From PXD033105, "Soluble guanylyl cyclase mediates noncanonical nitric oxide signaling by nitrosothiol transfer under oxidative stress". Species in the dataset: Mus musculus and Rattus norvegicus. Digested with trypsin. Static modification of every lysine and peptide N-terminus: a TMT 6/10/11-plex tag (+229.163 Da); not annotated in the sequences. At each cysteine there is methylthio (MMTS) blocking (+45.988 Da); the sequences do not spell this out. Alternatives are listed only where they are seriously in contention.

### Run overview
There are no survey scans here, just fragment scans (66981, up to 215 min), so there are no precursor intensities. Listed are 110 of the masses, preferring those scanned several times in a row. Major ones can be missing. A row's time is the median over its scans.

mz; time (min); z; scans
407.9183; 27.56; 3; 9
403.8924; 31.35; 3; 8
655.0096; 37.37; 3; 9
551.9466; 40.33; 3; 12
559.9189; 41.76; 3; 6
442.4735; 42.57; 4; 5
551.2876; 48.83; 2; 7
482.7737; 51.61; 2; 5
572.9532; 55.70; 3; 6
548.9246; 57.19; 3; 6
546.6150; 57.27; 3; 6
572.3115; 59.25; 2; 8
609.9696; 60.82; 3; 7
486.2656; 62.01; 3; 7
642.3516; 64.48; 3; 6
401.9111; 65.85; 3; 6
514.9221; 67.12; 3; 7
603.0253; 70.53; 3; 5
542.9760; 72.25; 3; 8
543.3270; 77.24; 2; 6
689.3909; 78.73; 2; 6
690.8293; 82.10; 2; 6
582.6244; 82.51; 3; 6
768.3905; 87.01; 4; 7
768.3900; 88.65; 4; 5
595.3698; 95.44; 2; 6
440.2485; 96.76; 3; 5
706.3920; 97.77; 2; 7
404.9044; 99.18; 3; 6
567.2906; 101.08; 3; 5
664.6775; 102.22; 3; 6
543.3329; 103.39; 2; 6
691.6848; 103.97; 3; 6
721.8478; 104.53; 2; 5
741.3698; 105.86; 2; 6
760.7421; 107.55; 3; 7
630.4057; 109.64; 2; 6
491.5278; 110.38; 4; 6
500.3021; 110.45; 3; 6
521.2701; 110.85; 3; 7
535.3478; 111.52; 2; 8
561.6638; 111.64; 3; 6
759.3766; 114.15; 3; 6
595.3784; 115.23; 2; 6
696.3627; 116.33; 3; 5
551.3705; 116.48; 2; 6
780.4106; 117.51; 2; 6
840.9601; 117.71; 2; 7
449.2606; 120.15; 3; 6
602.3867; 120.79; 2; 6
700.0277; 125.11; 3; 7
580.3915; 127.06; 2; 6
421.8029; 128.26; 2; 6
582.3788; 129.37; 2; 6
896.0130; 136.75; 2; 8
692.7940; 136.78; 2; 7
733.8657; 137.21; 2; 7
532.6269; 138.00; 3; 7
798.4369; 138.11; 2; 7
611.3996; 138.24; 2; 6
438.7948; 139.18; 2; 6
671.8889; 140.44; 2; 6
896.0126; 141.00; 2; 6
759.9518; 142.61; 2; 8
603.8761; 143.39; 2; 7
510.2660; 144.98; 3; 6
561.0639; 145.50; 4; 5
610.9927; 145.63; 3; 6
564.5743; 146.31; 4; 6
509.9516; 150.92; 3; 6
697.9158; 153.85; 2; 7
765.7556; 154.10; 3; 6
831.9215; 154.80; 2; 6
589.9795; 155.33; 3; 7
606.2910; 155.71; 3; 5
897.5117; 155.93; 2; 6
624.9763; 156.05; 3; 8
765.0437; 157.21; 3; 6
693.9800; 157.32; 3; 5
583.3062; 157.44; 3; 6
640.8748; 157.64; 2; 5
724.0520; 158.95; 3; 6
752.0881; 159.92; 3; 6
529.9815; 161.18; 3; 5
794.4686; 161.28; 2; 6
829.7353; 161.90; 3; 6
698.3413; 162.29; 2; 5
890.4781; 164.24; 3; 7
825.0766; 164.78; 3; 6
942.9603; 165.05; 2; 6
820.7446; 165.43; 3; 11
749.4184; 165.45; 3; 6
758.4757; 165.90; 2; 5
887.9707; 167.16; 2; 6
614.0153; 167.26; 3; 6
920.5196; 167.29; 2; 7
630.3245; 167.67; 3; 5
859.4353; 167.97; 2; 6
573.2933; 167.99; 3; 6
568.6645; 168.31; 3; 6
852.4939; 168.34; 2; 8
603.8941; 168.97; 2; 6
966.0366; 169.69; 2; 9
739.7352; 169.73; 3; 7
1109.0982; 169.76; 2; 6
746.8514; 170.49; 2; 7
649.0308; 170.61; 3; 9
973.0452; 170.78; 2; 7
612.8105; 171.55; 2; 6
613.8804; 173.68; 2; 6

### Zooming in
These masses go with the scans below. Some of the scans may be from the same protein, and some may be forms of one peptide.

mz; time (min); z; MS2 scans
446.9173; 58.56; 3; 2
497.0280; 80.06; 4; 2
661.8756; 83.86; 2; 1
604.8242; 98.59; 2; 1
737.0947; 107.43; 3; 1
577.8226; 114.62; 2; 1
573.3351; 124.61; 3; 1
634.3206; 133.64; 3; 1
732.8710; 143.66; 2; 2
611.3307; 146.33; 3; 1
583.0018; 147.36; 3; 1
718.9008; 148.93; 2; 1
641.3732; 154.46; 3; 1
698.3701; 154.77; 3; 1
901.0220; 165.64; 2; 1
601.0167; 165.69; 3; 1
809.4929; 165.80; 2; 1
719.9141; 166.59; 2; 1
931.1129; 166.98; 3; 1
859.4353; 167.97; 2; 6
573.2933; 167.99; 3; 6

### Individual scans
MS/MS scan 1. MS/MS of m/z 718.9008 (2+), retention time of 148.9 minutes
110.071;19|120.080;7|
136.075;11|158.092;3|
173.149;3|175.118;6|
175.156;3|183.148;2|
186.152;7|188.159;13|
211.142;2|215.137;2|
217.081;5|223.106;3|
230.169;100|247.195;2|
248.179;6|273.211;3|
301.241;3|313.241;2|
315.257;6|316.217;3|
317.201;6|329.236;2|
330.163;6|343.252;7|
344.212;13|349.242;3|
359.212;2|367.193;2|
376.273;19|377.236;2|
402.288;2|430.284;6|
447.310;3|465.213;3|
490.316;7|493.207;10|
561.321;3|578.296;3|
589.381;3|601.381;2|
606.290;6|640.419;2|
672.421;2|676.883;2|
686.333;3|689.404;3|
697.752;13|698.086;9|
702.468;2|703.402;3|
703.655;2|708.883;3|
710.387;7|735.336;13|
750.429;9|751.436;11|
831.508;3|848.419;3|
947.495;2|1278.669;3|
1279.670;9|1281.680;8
Peaks accounted for: 230.169: whole tag; 316.217: a(1); 344.212: b(1); 376.273: y(1); 465.213: a(2); 490.316: y(2); 493.207: b(2); 578.296: a(3); 589.381: y(3); 606.290: b(3); 702.468: y(4); 710.387: precursor-NH3++; 735.336: b(4); 831.508: y(5); 848.419: b(5); 947.495: b(6)
Leading candidate: NCIEIVNK (99%)
Protein: E3 UFM1-protein ligase 1 (Ufl1, B2GV24, Rattus norvegicus)

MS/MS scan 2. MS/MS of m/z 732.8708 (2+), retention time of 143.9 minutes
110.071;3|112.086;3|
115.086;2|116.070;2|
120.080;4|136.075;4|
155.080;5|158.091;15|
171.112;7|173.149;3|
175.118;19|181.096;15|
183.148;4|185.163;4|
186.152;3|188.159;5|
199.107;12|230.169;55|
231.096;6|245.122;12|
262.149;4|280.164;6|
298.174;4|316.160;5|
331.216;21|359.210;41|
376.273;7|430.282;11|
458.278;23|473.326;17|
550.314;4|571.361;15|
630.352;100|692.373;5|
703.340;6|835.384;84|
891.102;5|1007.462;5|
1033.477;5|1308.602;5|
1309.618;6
Peaks accounted for: 112.086: R-NH3 immonium; 158.091: y(1)-NH3; 171.112: int(VA); 175.118: y(1); 181.096: int(PT-H2O); 199.107: int(PT); 230.169: whole tag; 245.122: y(2)-NH3; 262.149: y(2); 280.164: int(PTV-H2O); 298.174: int(PTV); 316.160: y(3)-NH3; 331.216: a(1); 359.210: b(1); 430.282: a(2); 458.278: b(2); 571.361: b(3); 630.352: y(6); 835.384: b(5); 1007.462: y(9); 1033.477: b(7)
Leading candidate: EVLCDPTVASR (99%)
Protein: Protein pelota homolog (Pelo, Q5XIP1, Rattus norvegicus)

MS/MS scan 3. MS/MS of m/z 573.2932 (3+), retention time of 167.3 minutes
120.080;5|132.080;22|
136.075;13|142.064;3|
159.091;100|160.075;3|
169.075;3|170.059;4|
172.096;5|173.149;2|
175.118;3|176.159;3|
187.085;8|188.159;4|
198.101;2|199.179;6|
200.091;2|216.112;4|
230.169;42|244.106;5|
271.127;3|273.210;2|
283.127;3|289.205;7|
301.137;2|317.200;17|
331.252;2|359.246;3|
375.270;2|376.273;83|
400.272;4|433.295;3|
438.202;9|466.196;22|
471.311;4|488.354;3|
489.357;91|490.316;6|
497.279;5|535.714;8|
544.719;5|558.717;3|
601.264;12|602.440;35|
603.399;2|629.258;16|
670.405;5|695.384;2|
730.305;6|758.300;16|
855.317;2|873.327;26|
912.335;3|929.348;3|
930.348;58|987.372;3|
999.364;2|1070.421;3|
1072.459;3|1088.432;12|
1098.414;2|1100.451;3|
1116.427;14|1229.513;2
Peaks accounted for: 136.075: Y immonium; 159.091: W immonium; 216.112: int(GW-CO); 230.169: whole tag; 244.106: int(GW); 289.205: a(1); 317.200: b(1); 359.246: y(1)-NH3; 376.273: y(1); 438.202: a(2); 466.196: b(2); 489.357: y(2); 601.264: a(3); 602.440: y(3); 629.258: b(3); 730.305: a(4); 758.300: b(4); 855.317: b(5)-H2O; 873.327: b(5); 912.335: b(6)-H2O; 930.348: b(6); 1088.432: a(7); 1098.414: b(7)-H2O; 1116.427: b(7); 1229.513: b(8)
Leading candidate: SCYEDGWLIK (99%)
Protein: Glycine cleavage system H protein, mitochondrial (Gcsh, Q5I0P2, Rattus norvegicus)

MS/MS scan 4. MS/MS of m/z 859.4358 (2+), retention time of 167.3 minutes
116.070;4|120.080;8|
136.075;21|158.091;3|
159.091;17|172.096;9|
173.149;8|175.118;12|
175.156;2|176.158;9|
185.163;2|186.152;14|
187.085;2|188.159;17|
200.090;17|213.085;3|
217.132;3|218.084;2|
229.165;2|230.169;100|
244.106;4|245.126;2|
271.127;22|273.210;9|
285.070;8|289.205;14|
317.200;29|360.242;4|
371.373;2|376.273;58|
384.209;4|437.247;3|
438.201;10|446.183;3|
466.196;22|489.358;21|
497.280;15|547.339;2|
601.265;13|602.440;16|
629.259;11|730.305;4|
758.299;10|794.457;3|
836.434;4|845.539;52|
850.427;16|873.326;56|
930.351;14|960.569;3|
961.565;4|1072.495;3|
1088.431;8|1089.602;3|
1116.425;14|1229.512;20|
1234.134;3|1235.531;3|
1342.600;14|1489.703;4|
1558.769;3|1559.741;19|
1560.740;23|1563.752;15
The same neutral mass as scan 3, in a different charge state and at about the same time. The peaks in common include that scan's b(4), b(5), b(6), b(7), b(8), y(1), y(2) and y(3).
Peaks accounted for: 136.075: Y immonium; 159.091: W immonium; 230.169: whole tag; 244.106: int(GW); 289.205: a(1); 317.200: b(1); 376.273: y(1); 438.201: a(2); 466.196: b(2); 489.358: y(2); 601.265: a(3); 602.440: y(3); 629.259: b(3); 730.305: a(4); 758.299: b(4); 845.539: y(5); 850.427: precursor-H2O++; 873.326: b(5); 930.351: b(6); 960.569: y(6); 1088.431: a(7); 1089.602: y(7); 1116.425: b(7); 1229.512: b(8); 1342.600: b(9)
Leading candidate: SCYEDGWLIK (99%)
Protein: Glycine cleavage system H protein, mitochondrial (Gcsh, Q5I0P2, Rattus norvegicus)

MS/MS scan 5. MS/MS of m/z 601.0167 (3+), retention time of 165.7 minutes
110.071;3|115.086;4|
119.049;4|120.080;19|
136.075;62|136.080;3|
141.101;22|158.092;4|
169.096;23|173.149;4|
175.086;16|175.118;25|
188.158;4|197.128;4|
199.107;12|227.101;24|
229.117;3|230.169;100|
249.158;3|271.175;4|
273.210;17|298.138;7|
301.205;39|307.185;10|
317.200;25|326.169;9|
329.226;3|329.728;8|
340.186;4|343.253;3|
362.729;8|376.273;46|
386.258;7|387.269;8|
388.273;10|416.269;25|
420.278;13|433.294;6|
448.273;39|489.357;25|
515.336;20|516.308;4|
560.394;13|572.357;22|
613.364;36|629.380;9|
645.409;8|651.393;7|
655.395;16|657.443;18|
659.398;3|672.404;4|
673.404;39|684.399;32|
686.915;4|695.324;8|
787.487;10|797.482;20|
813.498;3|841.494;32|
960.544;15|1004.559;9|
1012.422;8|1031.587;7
Peaks accounted for: 136.075: Y immonium; 141.101: int(PA-CO); 158.092: y(1)-NH3; 169.096: int(PA); 175.118: y(1); 199.107: int(TP); 227.101: int(PE); 229.117: int(EV); 230.169: whole tag; 271.175: y(2)-NH3; 298.138: int(APE); 307.185: y(5)++; 317.200: b(1); 326.169: int(PEV); 387.269: y(3); 388.273: a(2); 416.269: b(2); 515.336: b(3); 516.308: y(4); 572.357: b(4); 613.364: y(5); 645.409: a(5); 655.395: b(5)-H2O; 673.404: b(5); 684.399: y(6); 797.482: y(7); 813.498: a(7); 841.494: b(7); 960.544: y(8); 1004.559: b(8); 1031.587: y(9)
Leading candidate: SVVGTPAYLAPEVLR (99%)
Protein: Serine/threonine-protein kinase D1 (Prkd1, Q9WTQ1, Rattus norvegicus) (or a close relative)

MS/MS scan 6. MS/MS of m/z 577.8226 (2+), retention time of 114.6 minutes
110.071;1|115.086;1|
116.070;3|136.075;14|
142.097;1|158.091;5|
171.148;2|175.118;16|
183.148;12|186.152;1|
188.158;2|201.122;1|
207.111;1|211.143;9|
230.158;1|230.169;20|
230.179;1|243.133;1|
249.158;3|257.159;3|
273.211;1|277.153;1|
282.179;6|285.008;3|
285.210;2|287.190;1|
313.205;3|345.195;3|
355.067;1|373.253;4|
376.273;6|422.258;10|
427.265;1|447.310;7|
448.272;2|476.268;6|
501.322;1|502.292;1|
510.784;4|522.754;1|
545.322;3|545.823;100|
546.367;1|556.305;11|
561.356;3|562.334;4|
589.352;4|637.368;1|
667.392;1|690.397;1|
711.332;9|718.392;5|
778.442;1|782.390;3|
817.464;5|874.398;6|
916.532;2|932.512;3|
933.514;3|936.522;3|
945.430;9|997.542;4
Peaks accounted for: 136.075: Y immonium; 158.091: y(1)-NH3; 175.118: y(1); 230.169: whole tag; 257.159: y(2)-NH3; 373.253: y(3); 476.268: b(2)-CH4SO; 502.292: y(4); 545.823: precursor-CH4SO++; 589.352: b(3)-CH4SO; 718.392: b(4)-CH4SO; 778.442: y(6); 782.390: b(4); 817.464: b(5)-CH4SO; 916.532: b(6)-CH4SO
Leading candidate: M[Oxidation]YLEVVR (90%)
Protein: E3 UFM1-protein ligase 1 (Ufl1, B2GV24, Rattus norvegicus)

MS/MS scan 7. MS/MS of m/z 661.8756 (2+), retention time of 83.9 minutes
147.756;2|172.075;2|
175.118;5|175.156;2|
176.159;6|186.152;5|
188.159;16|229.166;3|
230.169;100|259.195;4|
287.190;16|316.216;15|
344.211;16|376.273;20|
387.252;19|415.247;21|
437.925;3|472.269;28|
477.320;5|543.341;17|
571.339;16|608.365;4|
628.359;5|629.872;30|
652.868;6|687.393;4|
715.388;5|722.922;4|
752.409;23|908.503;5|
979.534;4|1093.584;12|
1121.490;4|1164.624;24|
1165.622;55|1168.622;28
Peaks accounted for: 230.169: whole tag; 259.195: a(1); 287.190: b(1); 316.216: a(2); 344.211: b(2); 376.273: y(1); 387.252: a(3); 415.247: b(3); 472.269: b(4); 477.320: y(2); 543.341: a(5); 571.339: b(5); 608.365: y(3); 628.359: b(6); 652.868: precursor-H2O++; 687.393: a(7); 715.388: b(7); 752.409: y(5); 908.503: y(7); 979.534: y(8)
Leading candidate: GGAGVGSMTK (99%)
Protein: Small ribosomal subunit protein eS19 (Rps19, P17074, Rattus norvegicus)

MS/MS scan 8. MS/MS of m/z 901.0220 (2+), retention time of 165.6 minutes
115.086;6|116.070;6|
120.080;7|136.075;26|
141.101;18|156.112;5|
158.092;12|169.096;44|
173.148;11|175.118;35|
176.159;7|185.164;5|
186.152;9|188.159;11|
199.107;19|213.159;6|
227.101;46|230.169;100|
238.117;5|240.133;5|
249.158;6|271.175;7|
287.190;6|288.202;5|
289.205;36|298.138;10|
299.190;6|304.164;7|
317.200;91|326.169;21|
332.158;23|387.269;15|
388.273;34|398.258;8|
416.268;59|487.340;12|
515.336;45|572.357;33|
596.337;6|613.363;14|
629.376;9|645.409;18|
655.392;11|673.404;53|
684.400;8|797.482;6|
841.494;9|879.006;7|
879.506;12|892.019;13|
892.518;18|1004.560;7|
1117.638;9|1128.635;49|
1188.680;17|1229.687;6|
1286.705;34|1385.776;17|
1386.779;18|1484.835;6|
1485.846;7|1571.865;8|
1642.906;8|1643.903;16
Same neutral mass as scan 5, at another charge and at about the same time. Recurring here: scan 5's b(5), b(7), b(8), y(1), y(3), y(5), y(6) and y(7).
Peaks accounted for: 136.075: Y immonium; 141.101: int(PA-CO); 158.092: y(1)-NH3; 169.096: int(PA); 175.118: y(1); 185.164: int(VL-CO); 199.107: int(TP); 213.159: int(VL); 227.101: int(PE); 230.169: whole tag; 271.175: y(2)-NH3; 288.202: y(2); 289.205: a(1); 298.138: int(APE); 317.200: b(1); 326.169: int(PEV); 332.158: int(PAY); 387.269: y(3); 388.273: a(2); 398.258: b(2)-H2O; 416.268: b(2); 487.340: a(3); 515.336: b(3); 572.357: b(4); 596.337: y(5)-NH3; 613.363: y(5); 645.409: a(5); 655.392: b(5)-H2O; 673.404: b(5); 684.400: y(6); 797.482: y(7); 841.494: b(7); 892.019: precursor-H2O++; 892.518: precursor-H2O++ iso1; 1004.560: b(8); 1117.638: b(9); 1128.635: y(10); 1188.680: b(10); 1229.687: y(11); 1286.705: y(12); 1385.776: y(13); 1386.779: y(13) iso1; 1484.835: y(14); 1485.846: y(14) iso1
Leading candidate: SVVGTPAYLAPEVLR (99%)
Protein: Serine/threonine-protein kinase D1 (Prkd1, Q9WTQ1, Rattus norvegicus) (or a close relative)

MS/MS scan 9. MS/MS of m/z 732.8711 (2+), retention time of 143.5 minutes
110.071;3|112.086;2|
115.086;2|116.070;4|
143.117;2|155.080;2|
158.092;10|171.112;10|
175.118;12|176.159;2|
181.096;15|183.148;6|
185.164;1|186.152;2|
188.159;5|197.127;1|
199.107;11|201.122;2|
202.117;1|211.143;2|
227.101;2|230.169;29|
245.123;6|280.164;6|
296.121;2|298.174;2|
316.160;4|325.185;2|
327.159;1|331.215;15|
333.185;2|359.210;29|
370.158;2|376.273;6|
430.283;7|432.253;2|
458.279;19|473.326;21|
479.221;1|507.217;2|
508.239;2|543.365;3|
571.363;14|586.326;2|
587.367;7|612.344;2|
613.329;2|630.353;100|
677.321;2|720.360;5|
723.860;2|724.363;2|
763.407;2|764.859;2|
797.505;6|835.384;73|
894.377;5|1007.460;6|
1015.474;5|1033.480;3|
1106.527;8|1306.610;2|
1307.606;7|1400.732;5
The same precursor as scan 2 and at about the same time. Shared peaks include scan 2's b(1), b(2), b(3), b(5), b(7), y(1), y(6) and y(9).
Peaks accounted for: 112.086: R-NH3 immonium; 143.117: int(VA-CO); 158.092: y(1)-NH3; 171.112: int(VA); 175.118: y(1); 181.096: int(PT-H2O); 199.107: int(PT); 201.122: int(TV); 230.169: whole tag; 245.123: y(2)-NH3; 280.164: int(PTV-H2O); 298.174: int(PTV); 316.160: y(3)-NH3; 331.215: a(1); 333.185: y(3); 359.210: b(1); 430.283: a(2); 432.253: y(4); 458.279: b(2); 543.365: a(3); 571.363: b(3); 612.344: y(6)-H2O; 613.329: y(6)-NH3; 630.353: y(6); 720.360: b(4); 723.860: precursor-H2O++; 724.363: precursor-H2O++ iso1; 835.384: b(5); 894.377: y(8); 1007.460: y(9); 1015.474: b(7)-H2O; 1033.480: b(7); 1106.527: y(10)
Leading candidate: EVLCDPTVASR (99%)
Protein: Protein pelota homolog (Pelo, Q5XIP1, Rattus norvegicus)

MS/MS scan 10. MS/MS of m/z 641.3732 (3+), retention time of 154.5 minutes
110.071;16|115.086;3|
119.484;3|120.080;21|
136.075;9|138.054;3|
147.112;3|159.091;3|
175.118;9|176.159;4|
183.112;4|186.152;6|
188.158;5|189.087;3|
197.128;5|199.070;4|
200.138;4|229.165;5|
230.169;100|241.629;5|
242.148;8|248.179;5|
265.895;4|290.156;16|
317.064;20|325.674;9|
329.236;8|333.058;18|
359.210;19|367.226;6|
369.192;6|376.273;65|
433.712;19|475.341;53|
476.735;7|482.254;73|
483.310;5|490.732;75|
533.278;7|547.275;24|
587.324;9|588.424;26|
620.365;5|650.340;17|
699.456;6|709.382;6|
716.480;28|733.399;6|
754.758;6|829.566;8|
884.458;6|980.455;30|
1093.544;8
Peaks accounted for: 110.071: H immonium; 230.169: whole tag; 241.629: b(2)++; 242.148: int(LQ); 290.156: b(3)++; 325.674: b(4)++; 367.226: b(1); 369.192: b(5)++; 376.273: y(1); 433.712: b(6)++; 475.341: y(2); 482.254: b(2); 490.732: b(7)++; 547.275: b(8)++; 588.424: y(3); 650.340: b(4); 699.456: y(4)-NH3; 716.480: y(4); 829.566: y(5); 980.455: b(7); 1093.544: b(8)
Leading candidate: HDPASENILQLVK (99%)
Protein: Serine/threonine-protein kinase D1 (Prkd1, Q9WTQ1, Rattus norvegicus)

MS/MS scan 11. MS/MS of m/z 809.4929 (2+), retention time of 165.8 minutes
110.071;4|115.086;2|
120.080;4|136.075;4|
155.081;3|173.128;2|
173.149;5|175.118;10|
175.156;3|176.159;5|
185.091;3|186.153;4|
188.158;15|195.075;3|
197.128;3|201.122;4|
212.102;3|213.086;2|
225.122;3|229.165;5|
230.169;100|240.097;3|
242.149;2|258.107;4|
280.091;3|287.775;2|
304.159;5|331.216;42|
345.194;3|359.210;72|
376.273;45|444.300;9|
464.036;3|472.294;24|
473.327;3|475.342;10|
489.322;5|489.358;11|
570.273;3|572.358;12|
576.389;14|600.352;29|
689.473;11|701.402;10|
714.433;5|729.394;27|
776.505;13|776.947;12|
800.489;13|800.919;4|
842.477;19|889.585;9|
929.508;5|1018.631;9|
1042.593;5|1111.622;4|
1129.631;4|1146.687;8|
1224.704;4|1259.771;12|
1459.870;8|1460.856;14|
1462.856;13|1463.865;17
Peaks accounted for: 173.128: int(LS-CO); 201.122: int(LS); 230.169: whole tag; 240.097: int(QE-H2O); 242.149: int(LQ); 258.107: int(QE); 331.216: a(1); 359.210: b(1); 376.273: y(1); 444.300: a(2); 472.294: b(2); 489.358: y(2); 572.358: a(3); 576.389: y(3); 600.352: b(3); 689.473: y(4); 701.402: a(4); 729.394: b(4); 776.505: y(5); 800.489: precursor-H2O++; 842.477: b(5); 889.585: y(6); 929.508: b(6); 1018.631: y(7); 1042.593: b(7); 1111.622: b(8)-H2O; 1129.631: b(8); 1146.687: y(8); 1224.704: b(9)-H2O; 1259.771: y(9)
Leading candidate: ELQELSLSIK (99%)
Protein: E3 UFM1-protein ligase 1 (Ufl1, B2GV24, Rattus norvegicus)

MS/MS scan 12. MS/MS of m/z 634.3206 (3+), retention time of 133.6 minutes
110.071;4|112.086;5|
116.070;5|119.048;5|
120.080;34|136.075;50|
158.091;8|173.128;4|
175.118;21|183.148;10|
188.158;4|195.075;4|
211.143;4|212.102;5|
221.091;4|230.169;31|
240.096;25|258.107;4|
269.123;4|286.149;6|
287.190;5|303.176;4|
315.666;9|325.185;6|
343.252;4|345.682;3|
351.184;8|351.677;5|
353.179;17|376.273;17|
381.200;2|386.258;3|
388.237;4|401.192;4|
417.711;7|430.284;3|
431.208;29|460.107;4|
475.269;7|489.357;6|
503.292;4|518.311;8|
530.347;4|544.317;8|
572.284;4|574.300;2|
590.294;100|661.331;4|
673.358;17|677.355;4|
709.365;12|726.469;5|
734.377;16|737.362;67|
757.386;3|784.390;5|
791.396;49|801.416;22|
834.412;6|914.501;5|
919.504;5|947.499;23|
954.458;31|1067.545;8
Peaks accounted for: 112.086: R-NH3 immonium; 120.080: F immonium; 136.075: Y immonium; 158.091: y(1)-NH3; 175.118: y(1); 183.148: int(PL-CO); 211.143: int(PL); 221.091: int(YG); 230.169: whole tag; 286.149: y(2)-NH3; 287.190: b(1); 303.176: y(2); 388.237: b(2); 475.269: b(3); 503.292: y(4); 572.284: b(4)-H2O; 590.294: b(4); 677.355: y(6); 709.365: a(5); 734.377: y(7); 737.362: b(5); 791.396: y(8); 834.412: b(6); 919.504: a(7); 947.499: b(7); 954.458: y(9); 1067.545: y(10)
Leading candidate: GTSDFPLYGGSSTVQR (99%)
Protein: Alsin (Als2, P0C5Y8, Rattus norvegicus)

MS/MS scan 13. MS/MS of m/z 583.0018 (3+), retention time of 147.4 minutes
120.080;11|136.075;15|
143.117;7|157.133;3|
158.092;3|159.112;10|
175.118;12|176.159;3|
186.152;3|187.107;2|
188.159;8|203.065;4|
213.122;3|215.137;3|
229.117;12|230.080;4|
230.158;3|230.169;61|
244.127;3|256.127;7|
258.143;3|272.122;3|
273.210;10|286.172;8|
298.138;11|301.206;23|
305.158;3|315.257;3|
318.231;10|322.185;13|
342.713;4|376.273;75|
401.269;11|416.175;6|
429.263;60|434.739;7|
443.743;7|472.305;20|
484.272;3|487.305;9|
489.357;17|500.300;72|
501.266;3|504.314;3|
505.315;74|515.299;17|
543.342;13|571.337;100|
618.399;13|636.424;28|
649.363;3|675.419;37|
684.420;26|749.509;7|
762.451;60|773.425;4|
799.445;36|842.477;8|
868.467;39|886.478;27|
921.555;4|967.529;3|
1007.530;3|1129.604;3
Peaks accounted for: 159.112: int(SV-CO); 187.107: int(SV); 203.065: int(DS); 229.117: int(LD); 230.169: whole tag; 244.127: int(VSG); 258.143: int(SGL); 273.210: a(1); 301.206: b(1); 376.273: y(1); 401.269: a(2); 429.263: b(2); 472.305: a(3); 487.305: y(2)-H2O; 500.300: b(3); 505.315: y(2); 543.342: a(4); 571.337: b(4); 618.399: y(3); 675.419: y(4); 684.420: b(5); 762.451: y(5); 799.445: b(6); 868.467: b(7)-H2O; 886.478: b(7); 967.529: b(8)-H2O; 1129.604: b(10)
Leading candidate: AQAALDSVSGLEK (99%)
Protein: Huntingtin-interacting protein 1-related protein (Hip1r, Q99PW9, Rattus norvegicus)

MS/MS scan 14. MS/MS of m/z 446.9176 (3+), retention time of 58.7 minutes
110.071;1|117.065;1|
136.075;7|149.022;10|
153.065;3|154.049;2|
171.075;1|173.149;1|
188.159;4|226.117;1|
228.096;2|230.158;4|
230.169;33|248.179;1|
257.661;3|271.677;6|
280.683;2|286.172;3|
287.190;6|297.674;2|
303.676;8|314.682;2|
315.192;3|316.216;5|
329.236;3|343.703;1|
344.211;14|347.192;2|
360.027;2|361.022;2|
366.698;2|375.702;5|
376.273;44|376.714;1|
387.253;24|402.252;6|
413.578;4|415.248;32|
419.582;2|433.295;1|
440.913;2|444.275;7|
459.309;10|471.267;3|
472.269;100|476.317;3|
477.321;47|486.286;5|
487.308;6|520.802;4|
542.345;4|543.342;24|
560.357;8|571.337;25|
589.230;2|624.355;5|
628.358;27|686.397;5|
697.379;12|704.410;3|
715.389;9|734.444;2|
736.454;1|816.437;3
Against scan 7, this peptide measures about 15.99 Da heavier. Shared peaks include that scan's b(2), b(3), b(4), b(5), b(6), b(7), y(1) and y(2). Moved by the same mass: scan 7's y(3) to 624.355.
Peaks accounted for: 230.158: y(2)-H2O++; 230.169: whole tag; 287.190: b(1); 303.676: y(3)-H2O++; 316.216: a(2); 344.211: b(2); 347.192: y(4)-H2O++; 375.702: y(5)-H2O++; 376.273: y(1); 387.253: a(3); 415.248: b(3); 440.913: precursor-H2O+++; 444.275: a(4); 459.309: y(2)-H2O; 472.269: b(4); 477.321: y(2); 543.342: a(5); 560.357: y(3)-CH4SO; 571.337: b(5); 624.355: y(3); 628.358: b(6); 697.379: b(7)-H2O; 704.410: y(5)-CH4SO; 715.389: b(7)
Leading candidate: GGAGVGSM[Oxidation]TK (99%)
Protein: Small ribosomal subunit protein eS19 (Rps19, P17074, Rattus norvegicus)

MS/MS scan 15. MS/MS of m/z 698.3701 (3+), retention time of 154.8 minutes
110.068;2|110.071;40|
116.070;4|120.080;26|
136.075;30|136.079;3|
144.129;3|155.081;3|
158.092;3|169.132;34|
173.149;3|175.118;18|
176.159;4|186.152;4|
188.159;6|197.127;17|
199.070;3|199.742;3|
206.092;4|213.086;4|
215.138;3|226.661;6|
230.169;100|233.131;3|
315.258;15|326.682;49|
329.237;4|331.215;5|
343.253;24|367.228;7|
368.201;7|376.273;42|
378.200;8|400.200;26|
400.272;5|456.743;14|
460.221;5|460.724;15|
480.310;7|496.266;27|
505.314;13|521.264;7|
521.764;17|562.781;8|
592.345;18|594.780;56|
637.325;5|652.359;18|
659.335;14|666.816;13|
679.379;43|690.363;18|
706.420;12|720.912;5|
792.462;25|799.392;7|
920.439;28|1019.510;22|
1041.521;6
Peaks accounted for: 110.071: H immonium; 230.169: whole tag; 315.258: a(1); 326.682: b(4)++; 343.253: b(1); 376.273: y(1); 400.200: b(5)++; 456.743: b(6)++; 480.310: b(2); 505.314: y(2); 521.264: b(7)++; 592.345: y(3); 594.780: b(8)++; 652.359: b(4); 679.379: y(4); 792.462: y(5); 799.392: b(5); 1041.521: b(7)
Leading candidate: LHGDM[Oxidation]LEM[Oxidation]ILSSEK (99%)
Protein: Serine/threonine-protein kinase D1 (Prkd1, Q9WTQ1, Rattus norvegicus) (or a close relative)

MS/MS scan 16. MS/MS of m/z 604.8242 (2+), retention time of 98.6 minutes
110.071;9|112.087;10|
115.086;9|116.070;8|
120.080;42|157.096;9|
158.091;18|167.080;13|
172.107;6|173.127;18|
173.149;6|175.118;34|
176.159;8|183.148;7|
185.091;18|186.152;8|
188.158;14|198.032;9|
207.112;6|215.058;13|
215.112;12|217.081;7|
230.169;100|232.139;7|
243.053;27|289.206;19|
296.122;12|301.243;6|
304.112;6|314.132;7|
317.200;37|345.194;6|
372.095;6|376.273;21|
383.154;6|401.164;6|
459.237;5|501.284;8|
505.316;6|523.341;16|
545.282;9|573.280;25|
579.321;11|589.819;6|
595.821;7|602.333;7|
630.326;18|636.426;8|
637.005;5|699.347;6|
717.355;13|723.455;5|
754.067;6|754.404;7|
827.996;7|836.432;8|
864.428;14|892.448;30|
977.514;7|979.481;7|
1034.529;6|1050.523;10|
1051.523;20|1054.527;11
Peaks accounted for: 112.087: R-NH3 immonium; 120.080: F immonium; 158.091: y(1)-NH3; 175.118: y(1); 215.112: y(2)-NH3; 230.169: whole tag; 232.139: y(2); 289.206: a(1); 296.122: int(PSE-H2O); 304.112: int(SES); 314.132: int(PSE); 317.200: b(1); 401.164: int(PSES); 501.284: b(3); 579.321: y(5); 595.821: precursor-H2O++; 602.333: a(4); 630.326: b(4); 699.347: b(5)-H2O; 717.355: b(5); 836.432: a(6); 864.428: b(6); 892.448: y(8); 977.514: b(7); 1034.529: b(8)
Leading candidate: SPSESFIGR (99%)
Protein: Serine/threonine-protein kinase D1 (Prkd1, Q9WTQ1, Rattus norvegicus)

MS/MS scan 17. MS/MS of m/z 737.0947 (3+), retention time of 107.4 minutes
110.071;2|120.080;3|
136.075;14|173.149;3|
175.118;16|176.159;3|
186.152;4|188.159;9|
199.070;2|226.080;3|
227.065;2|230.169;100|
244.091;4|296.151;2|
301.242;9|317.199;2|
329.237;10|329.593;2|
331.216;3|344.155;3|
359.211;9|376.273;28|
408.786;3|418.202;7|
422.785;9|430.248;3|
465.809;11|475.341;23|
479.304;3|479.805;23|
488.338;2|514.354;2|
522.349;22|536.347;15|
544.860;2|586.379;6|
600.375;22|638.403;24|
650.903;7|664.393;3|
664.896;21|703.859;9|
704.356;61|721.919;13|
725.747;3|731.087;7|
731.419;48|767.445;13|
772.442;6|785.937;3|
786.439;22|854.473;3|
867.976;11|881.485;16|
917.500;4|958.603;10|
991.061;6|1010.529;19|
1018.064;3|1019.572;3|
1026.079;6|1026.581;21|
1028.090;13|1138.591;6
Peaks accounted for: 136.075: Y immonium; 226.080: int(EN-H2O); 230.169: whole tag; 244.091: int(EN); 301.242: a(1); 329.237: b(1); 376.273: y(1); 422.785: b(4)++; 475.341: y(2); 479.805: b(5)++; 536.347: b(6)++; 600.375: b(7)++; 638.403: y(3); 664.896: b(8)++; 721.919: b(9)++; 731.087: precursor-H2O+++; 731.419: precursor-NH3+++; 767.445: y(4); 786.439: b(10)++; 867.976: b(11)++; 881.485: y(5); 917.500: b(12)++; 958.603: b(5); 1010.529: y(6); 1138.591: y(7)
Leading candidate: VKGTNIQENEYVK (99%)
Protein: Protein pelota homolog (Pelo, Q5XIP1, Rattus norvegicus)

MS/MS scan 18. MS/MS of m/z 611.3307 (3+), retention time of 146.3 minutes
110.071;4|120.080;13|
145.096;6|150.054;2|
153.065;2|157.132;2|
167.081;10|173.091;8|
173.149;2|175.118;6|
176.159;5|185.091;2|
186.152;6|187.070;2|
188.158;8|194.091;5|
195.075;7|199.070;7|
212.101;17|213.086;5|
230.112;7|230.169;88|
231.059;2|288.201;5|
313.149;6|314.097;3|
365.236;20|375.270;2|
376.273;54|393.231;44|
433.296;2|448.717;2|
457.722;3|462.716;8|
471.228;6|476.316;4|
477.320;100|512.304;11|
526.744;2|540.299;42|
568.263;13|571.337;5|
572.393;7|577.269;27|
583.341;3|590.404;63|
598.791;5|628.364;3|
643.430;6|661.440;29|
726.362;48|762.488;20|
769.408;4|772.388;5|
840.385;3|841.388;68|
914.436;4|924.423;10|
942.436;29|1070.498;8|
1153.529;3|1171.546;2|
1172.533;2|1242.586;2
Peaks accounted for: 120.080: F immonium; 145.096: int(TA-CO); 173.091: int(TA); 187.070: int(AD); 212.101: int(TQ-H2O); 230.112: int(TQ); 230.169: whole tag; 231.059: int(DD); 365.236: a(1); 376.273: y(1); 393.231: b(1); 477.320: y(2); 512.304: a(2); 540.299: b(2); 572.393: y(3)-H2O; 583.341: a(3); 590.404: y(3); 643.430: y(4)-H2O; 661.440: y(4); 726.362: b(4); 762.488: y(5); 841.388: b(5); 914.436: a(6); 924.423: b(6)-H2O; 942.436: b(6); 1070.498: b(7); 1153.529: b(8)-H2O; 1171.546: b(8); 1242.586: b(9)
Leading candidate: YFADDTQTALTK (99%)
Protein: E3 UFM1-protein ligase 1 (Ufl1, B2GV24, Rattus norvegicus)

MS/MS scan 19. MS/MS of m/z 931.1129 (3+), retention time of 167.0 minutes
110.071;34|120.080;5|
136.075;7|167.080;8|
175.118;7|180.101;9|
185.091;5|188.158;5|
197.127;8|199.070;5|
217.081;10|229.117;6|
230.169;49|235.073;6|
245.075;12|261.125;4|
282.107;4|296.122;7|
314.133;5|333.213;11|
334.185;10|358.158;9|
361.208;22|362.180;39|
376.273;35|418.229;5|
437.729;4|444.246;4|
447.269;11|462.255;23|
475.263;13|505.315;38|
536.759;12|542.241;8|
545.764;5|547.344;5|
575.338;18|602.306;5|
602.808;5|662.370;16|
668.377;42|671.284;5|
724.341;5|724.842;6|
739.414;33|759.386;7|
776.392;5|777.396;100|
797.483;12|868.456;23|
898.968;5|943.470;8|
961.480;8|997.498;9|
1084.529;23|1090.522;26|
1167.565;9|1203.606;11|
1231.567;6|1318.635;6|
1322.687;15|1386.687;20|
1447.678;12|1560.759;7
Peaks accounted for: 136.075: Y immonium; 167.080: int(PS-H2O); 185.091: int(PS); 199.070: int(SE-H2O); 217.081: int(SE); 229.117: int(LD); 230.169: whole tag; 235.073: int(M[Oxidation]S); 245.075: int(DE); 261.125: int(LM[Oxidation]); 296.122: int(PSE-H2O); 314.133: int(PSE); 333.213: a(1); 358.158: int(ELD); 361.208: b(1); 376.273: y(1); 444.246: b(2)-H2O; 462.255: b(2); 505.315: y(2); 542.241: int(PSELD); 547.344: a(3); 575.338: b(3); 662.370: b(4); 668.377: y(3); 671.284: int(PSELDE); 739.414: y(4); 759.386: b(5)-H2O; 777.396: b(5); 868.456: y(5); 943.470: b(7)-H2O; 961.480: b(7); 997.498: y(6); 1084.529: y(7); 1090.522: b(8); 1167.565: y(8)-CH4SO; 1203.606: b(9); 1231.567: y(8); 1318.635: b(10); 1447.678: b(11); 1560.759: b(12)
Leading candidate: MTLSDPSELDELM[Oxidation]SEEAYEK (99%)
Protein: Glycine cleavage system H protein, mitochondrial (Gcsh, Q5I0P2, Rattus norvegicus)

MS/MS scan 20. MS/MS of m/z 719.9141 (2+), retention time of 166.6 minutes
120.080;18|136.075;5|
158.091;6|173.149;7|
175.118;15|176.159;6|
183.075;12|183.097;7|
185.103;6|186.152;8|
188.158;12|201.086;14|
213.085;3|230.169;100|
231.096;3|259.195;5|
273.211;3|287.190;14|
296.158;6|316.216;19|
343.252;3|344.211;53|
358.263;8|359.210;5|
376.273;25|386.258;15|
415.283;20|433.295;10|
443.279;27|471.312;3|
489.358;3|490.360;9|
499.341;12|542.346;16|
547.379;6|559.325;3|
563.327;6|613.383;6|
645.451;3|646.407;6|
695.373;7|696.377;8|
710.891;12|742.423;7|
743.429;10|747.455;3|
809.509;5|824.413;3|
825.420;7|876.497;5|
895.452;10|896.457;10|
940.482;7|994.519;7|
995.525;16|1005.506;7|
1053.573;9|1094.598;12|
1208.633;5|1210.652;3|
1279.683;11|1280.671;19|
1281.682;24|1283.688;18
Peaks accounted for: 120.080: F immonium; 158.091: y(1)-NH3; 175.118: y(1); 230.169: whole tag; 259.195: a(1); 287.190: b(1); 358.263: a(2); 386.258: b(2); 499.341: b(3); 563.327: y(5); 646.407: b(4); 747.455: b(5); 876.497: b(6); 940.482: y(8); 1053.573: y(9); 1094.598: b(8)
Leading candidate: GVIFTEAFVAR (99%)
Protein: E3 UFM1-protein ligase 1 (Ufl1, B2GV24, Rattus norvegicus)

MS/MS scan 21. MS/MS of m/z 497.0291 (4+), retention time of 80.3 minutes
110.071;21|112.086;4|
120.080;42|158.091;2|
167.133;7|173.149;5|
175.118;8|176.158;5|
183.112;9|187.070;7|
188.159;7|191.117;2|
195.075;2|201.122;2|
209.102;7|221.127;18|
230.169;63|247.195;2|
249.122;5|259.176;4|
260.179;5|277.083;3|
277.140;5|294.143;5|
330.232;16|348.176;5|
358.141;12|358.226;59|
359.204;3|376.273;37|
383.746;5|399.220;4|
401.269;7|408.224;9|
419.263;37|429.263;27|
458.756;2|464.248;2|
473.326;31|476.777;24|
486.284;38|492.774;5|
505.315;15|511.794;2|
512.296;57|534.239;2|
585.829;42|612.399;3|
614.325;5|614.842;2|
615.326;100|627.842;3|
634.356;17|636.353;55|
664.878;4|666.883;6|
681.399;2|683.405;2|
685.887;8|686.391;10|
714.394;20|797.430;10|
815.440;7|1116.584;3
Peaks accounted for: 110.071: H immonium; 112.086: R-NH3 immonium; 120.080: F immonium; 183.112: int(VT-H2O); 187.070: int(GE); 201.122: int(VT); 209.102: int(AH); 221.127: int(TF-CO); 230.169: whole tag; 249.122: int(TF); 330.232: a(1); 358.226: b(1); 376.273: y(1); 383.746: y(4)++; 401.269: a(2); 419.263: y(5)++; 429.263: b(2); 473.326: y(2); 476.777: y(6)++; 486.284: b(3); 492.774: precursor-NH3++++; 512.296: y(7)++; 585.829: y(8)++; 612.399: y(3)-NH3; 615.326: b(4); 627.842: y(9)-NH3++; 636.353: y(9)++; 685.887: y(10)++; 686.391: y(10)++ iso1; 714.394: b(5); 797.430: b(6)-H2O; 815.440: b(6)
Leading candidate: QAGEVTFADAHRPK (99%)
Protein: Serine/arginine-rich splicing factor 5 (Srsf5, Q09167, Rattus norvegicus)

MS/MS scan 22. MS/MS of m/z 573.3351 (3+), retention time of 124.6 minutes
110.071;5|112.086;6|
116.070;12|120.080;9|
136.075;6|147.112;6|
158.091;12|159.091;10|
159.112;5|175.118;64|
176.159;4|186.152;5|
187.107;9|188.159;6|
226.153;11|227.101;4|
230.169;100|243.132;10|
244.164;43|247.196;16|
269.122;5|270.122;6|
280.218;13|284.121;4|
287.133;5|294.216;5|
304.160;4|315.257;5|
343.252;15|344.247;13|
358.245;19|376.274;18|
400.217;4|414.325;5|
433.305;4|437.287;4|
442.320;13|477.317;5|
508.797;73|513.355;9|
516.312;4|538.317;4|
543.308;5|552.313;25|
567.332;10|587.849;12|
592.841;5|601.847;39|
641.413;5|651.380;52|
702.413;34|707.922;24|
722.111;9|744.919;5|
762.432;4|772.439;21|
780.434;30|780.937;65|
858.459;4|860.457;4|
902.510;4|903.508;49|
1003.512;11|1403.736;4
Peaks accounted for: 112.086: R-NH3 immonium; 158.091: y(1)-NH3; 159.091: W immonium; 159.112: int(SV-CO); 175.118: y(1); 187.107: int(SV); 230.169: whole tag; 243.132: int(LE); 287.133: y(2)-NH3; 294.216: b(1)++; 304.160: y(2); 358.245: b(2)++; 400.217: y(3)-NH3; 508.797: b(4)++; 516.312: y(4); 543.308: b(5)-H2O++; 552.313: b(5)++; 567.332: precursor-H2O+++; 592.841: b(6)-H2O++; 601.847: b(6)++; 651.380: b(7)++; 702.413: y(6); 707.922: b(8)++; 772.439: b(9)++; 1003.512: y(8)
Leading candidate: KQWDSVVLER (99%)
Protein: Protein pelota homolog (Pelo, Q5XIP1, Rattus norvegicus)

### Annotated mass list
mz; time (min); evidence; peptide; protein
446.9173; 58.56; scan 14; GGAGVGSM[Oxidation]TK; Rps19
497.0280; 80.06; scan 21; QAGEVTFADAHRPK; Srsf5
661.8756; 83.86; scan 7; GGAGVGSMTK; Rps19
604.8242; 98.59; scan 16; SPSESFIGR; Prkd1
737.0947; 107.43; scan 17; VKGTNIQENEYVK; Pelo
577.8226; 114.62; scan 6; M[Oxidation]YLEVVR; Ufl1
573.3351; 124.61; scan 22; KQWDSVVLER; Pelo
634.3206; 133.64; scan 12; GTSDFPLYGGSSTVQR; Als2
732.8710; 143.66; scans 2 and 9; EVLCDPTVASR; Pelo
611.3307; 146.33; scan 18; YFADDTQTALTK; Ufl1
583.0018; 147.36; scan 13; AQAALDSVSGLEK; Hip1r
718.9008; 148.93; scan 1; NCIEIVNK; Ufl1
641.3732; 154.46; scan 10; HDPASENILQLVK; Prkd1
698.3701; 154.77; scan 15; LHGDM[Oxidation]LEM[Oxidation]ILSSEK; Prkd1 (or a close relative)
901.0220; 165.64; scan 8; SVVGTPAYLAPEVLR; Prkd1 (or a close relative)
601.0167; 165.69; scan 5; SVVGTPAYLAPEVLR; Prkd1 (or a close relative)
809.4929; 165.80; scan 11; ELQELSLSIK; Ufl1
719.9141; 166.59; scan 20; GVIFTEAFVAR; Ufl1
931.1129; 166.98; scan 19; MTLSDPSELDELM[Oxidation]SEEAYEK; Gcsh
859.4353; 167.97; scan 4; SCYEDGWLIK; Gcsh
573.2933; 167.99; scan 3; SCYEDGWLIK; Gcsh

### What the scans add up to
- Scans 1, 6, 11, 18 and 20: 5 peptides of E3 UFM1-protein ligase 1 (Ufl1, B2GV24, Rattus norvegicus). These scans cover residues 31-38, 175-185, 512-518, 559-570 and 770-779 of its 793 residues.
- Scans 2, 9, 17 and 22: 3 peptides of Protein pelota homolog (Pelo, Q5XIP1, Rattus norvegicus). These scans cover residues 83-95, 115-124 and 255-265 of its 385 residues.
- Scans 3, 4 and 19: 2 peptides of Glycine cleavage system H protein, mitochondrial (Gcsh, Q5I0P2, Rattus norvegicus). These scans cover residues 134-163 of its 170 residues.
- Scans 5, 8, 10, 15 and 16: 4 peptides of Serine/threonine-protein kinase D1 (Prkd1, Q9WTQ1, Rattus norvegicus). These scans cover residues 104-116, 241-249, 668-681 and 748-762 of its 918 residues. 2 of the peptides could also come from a close relative.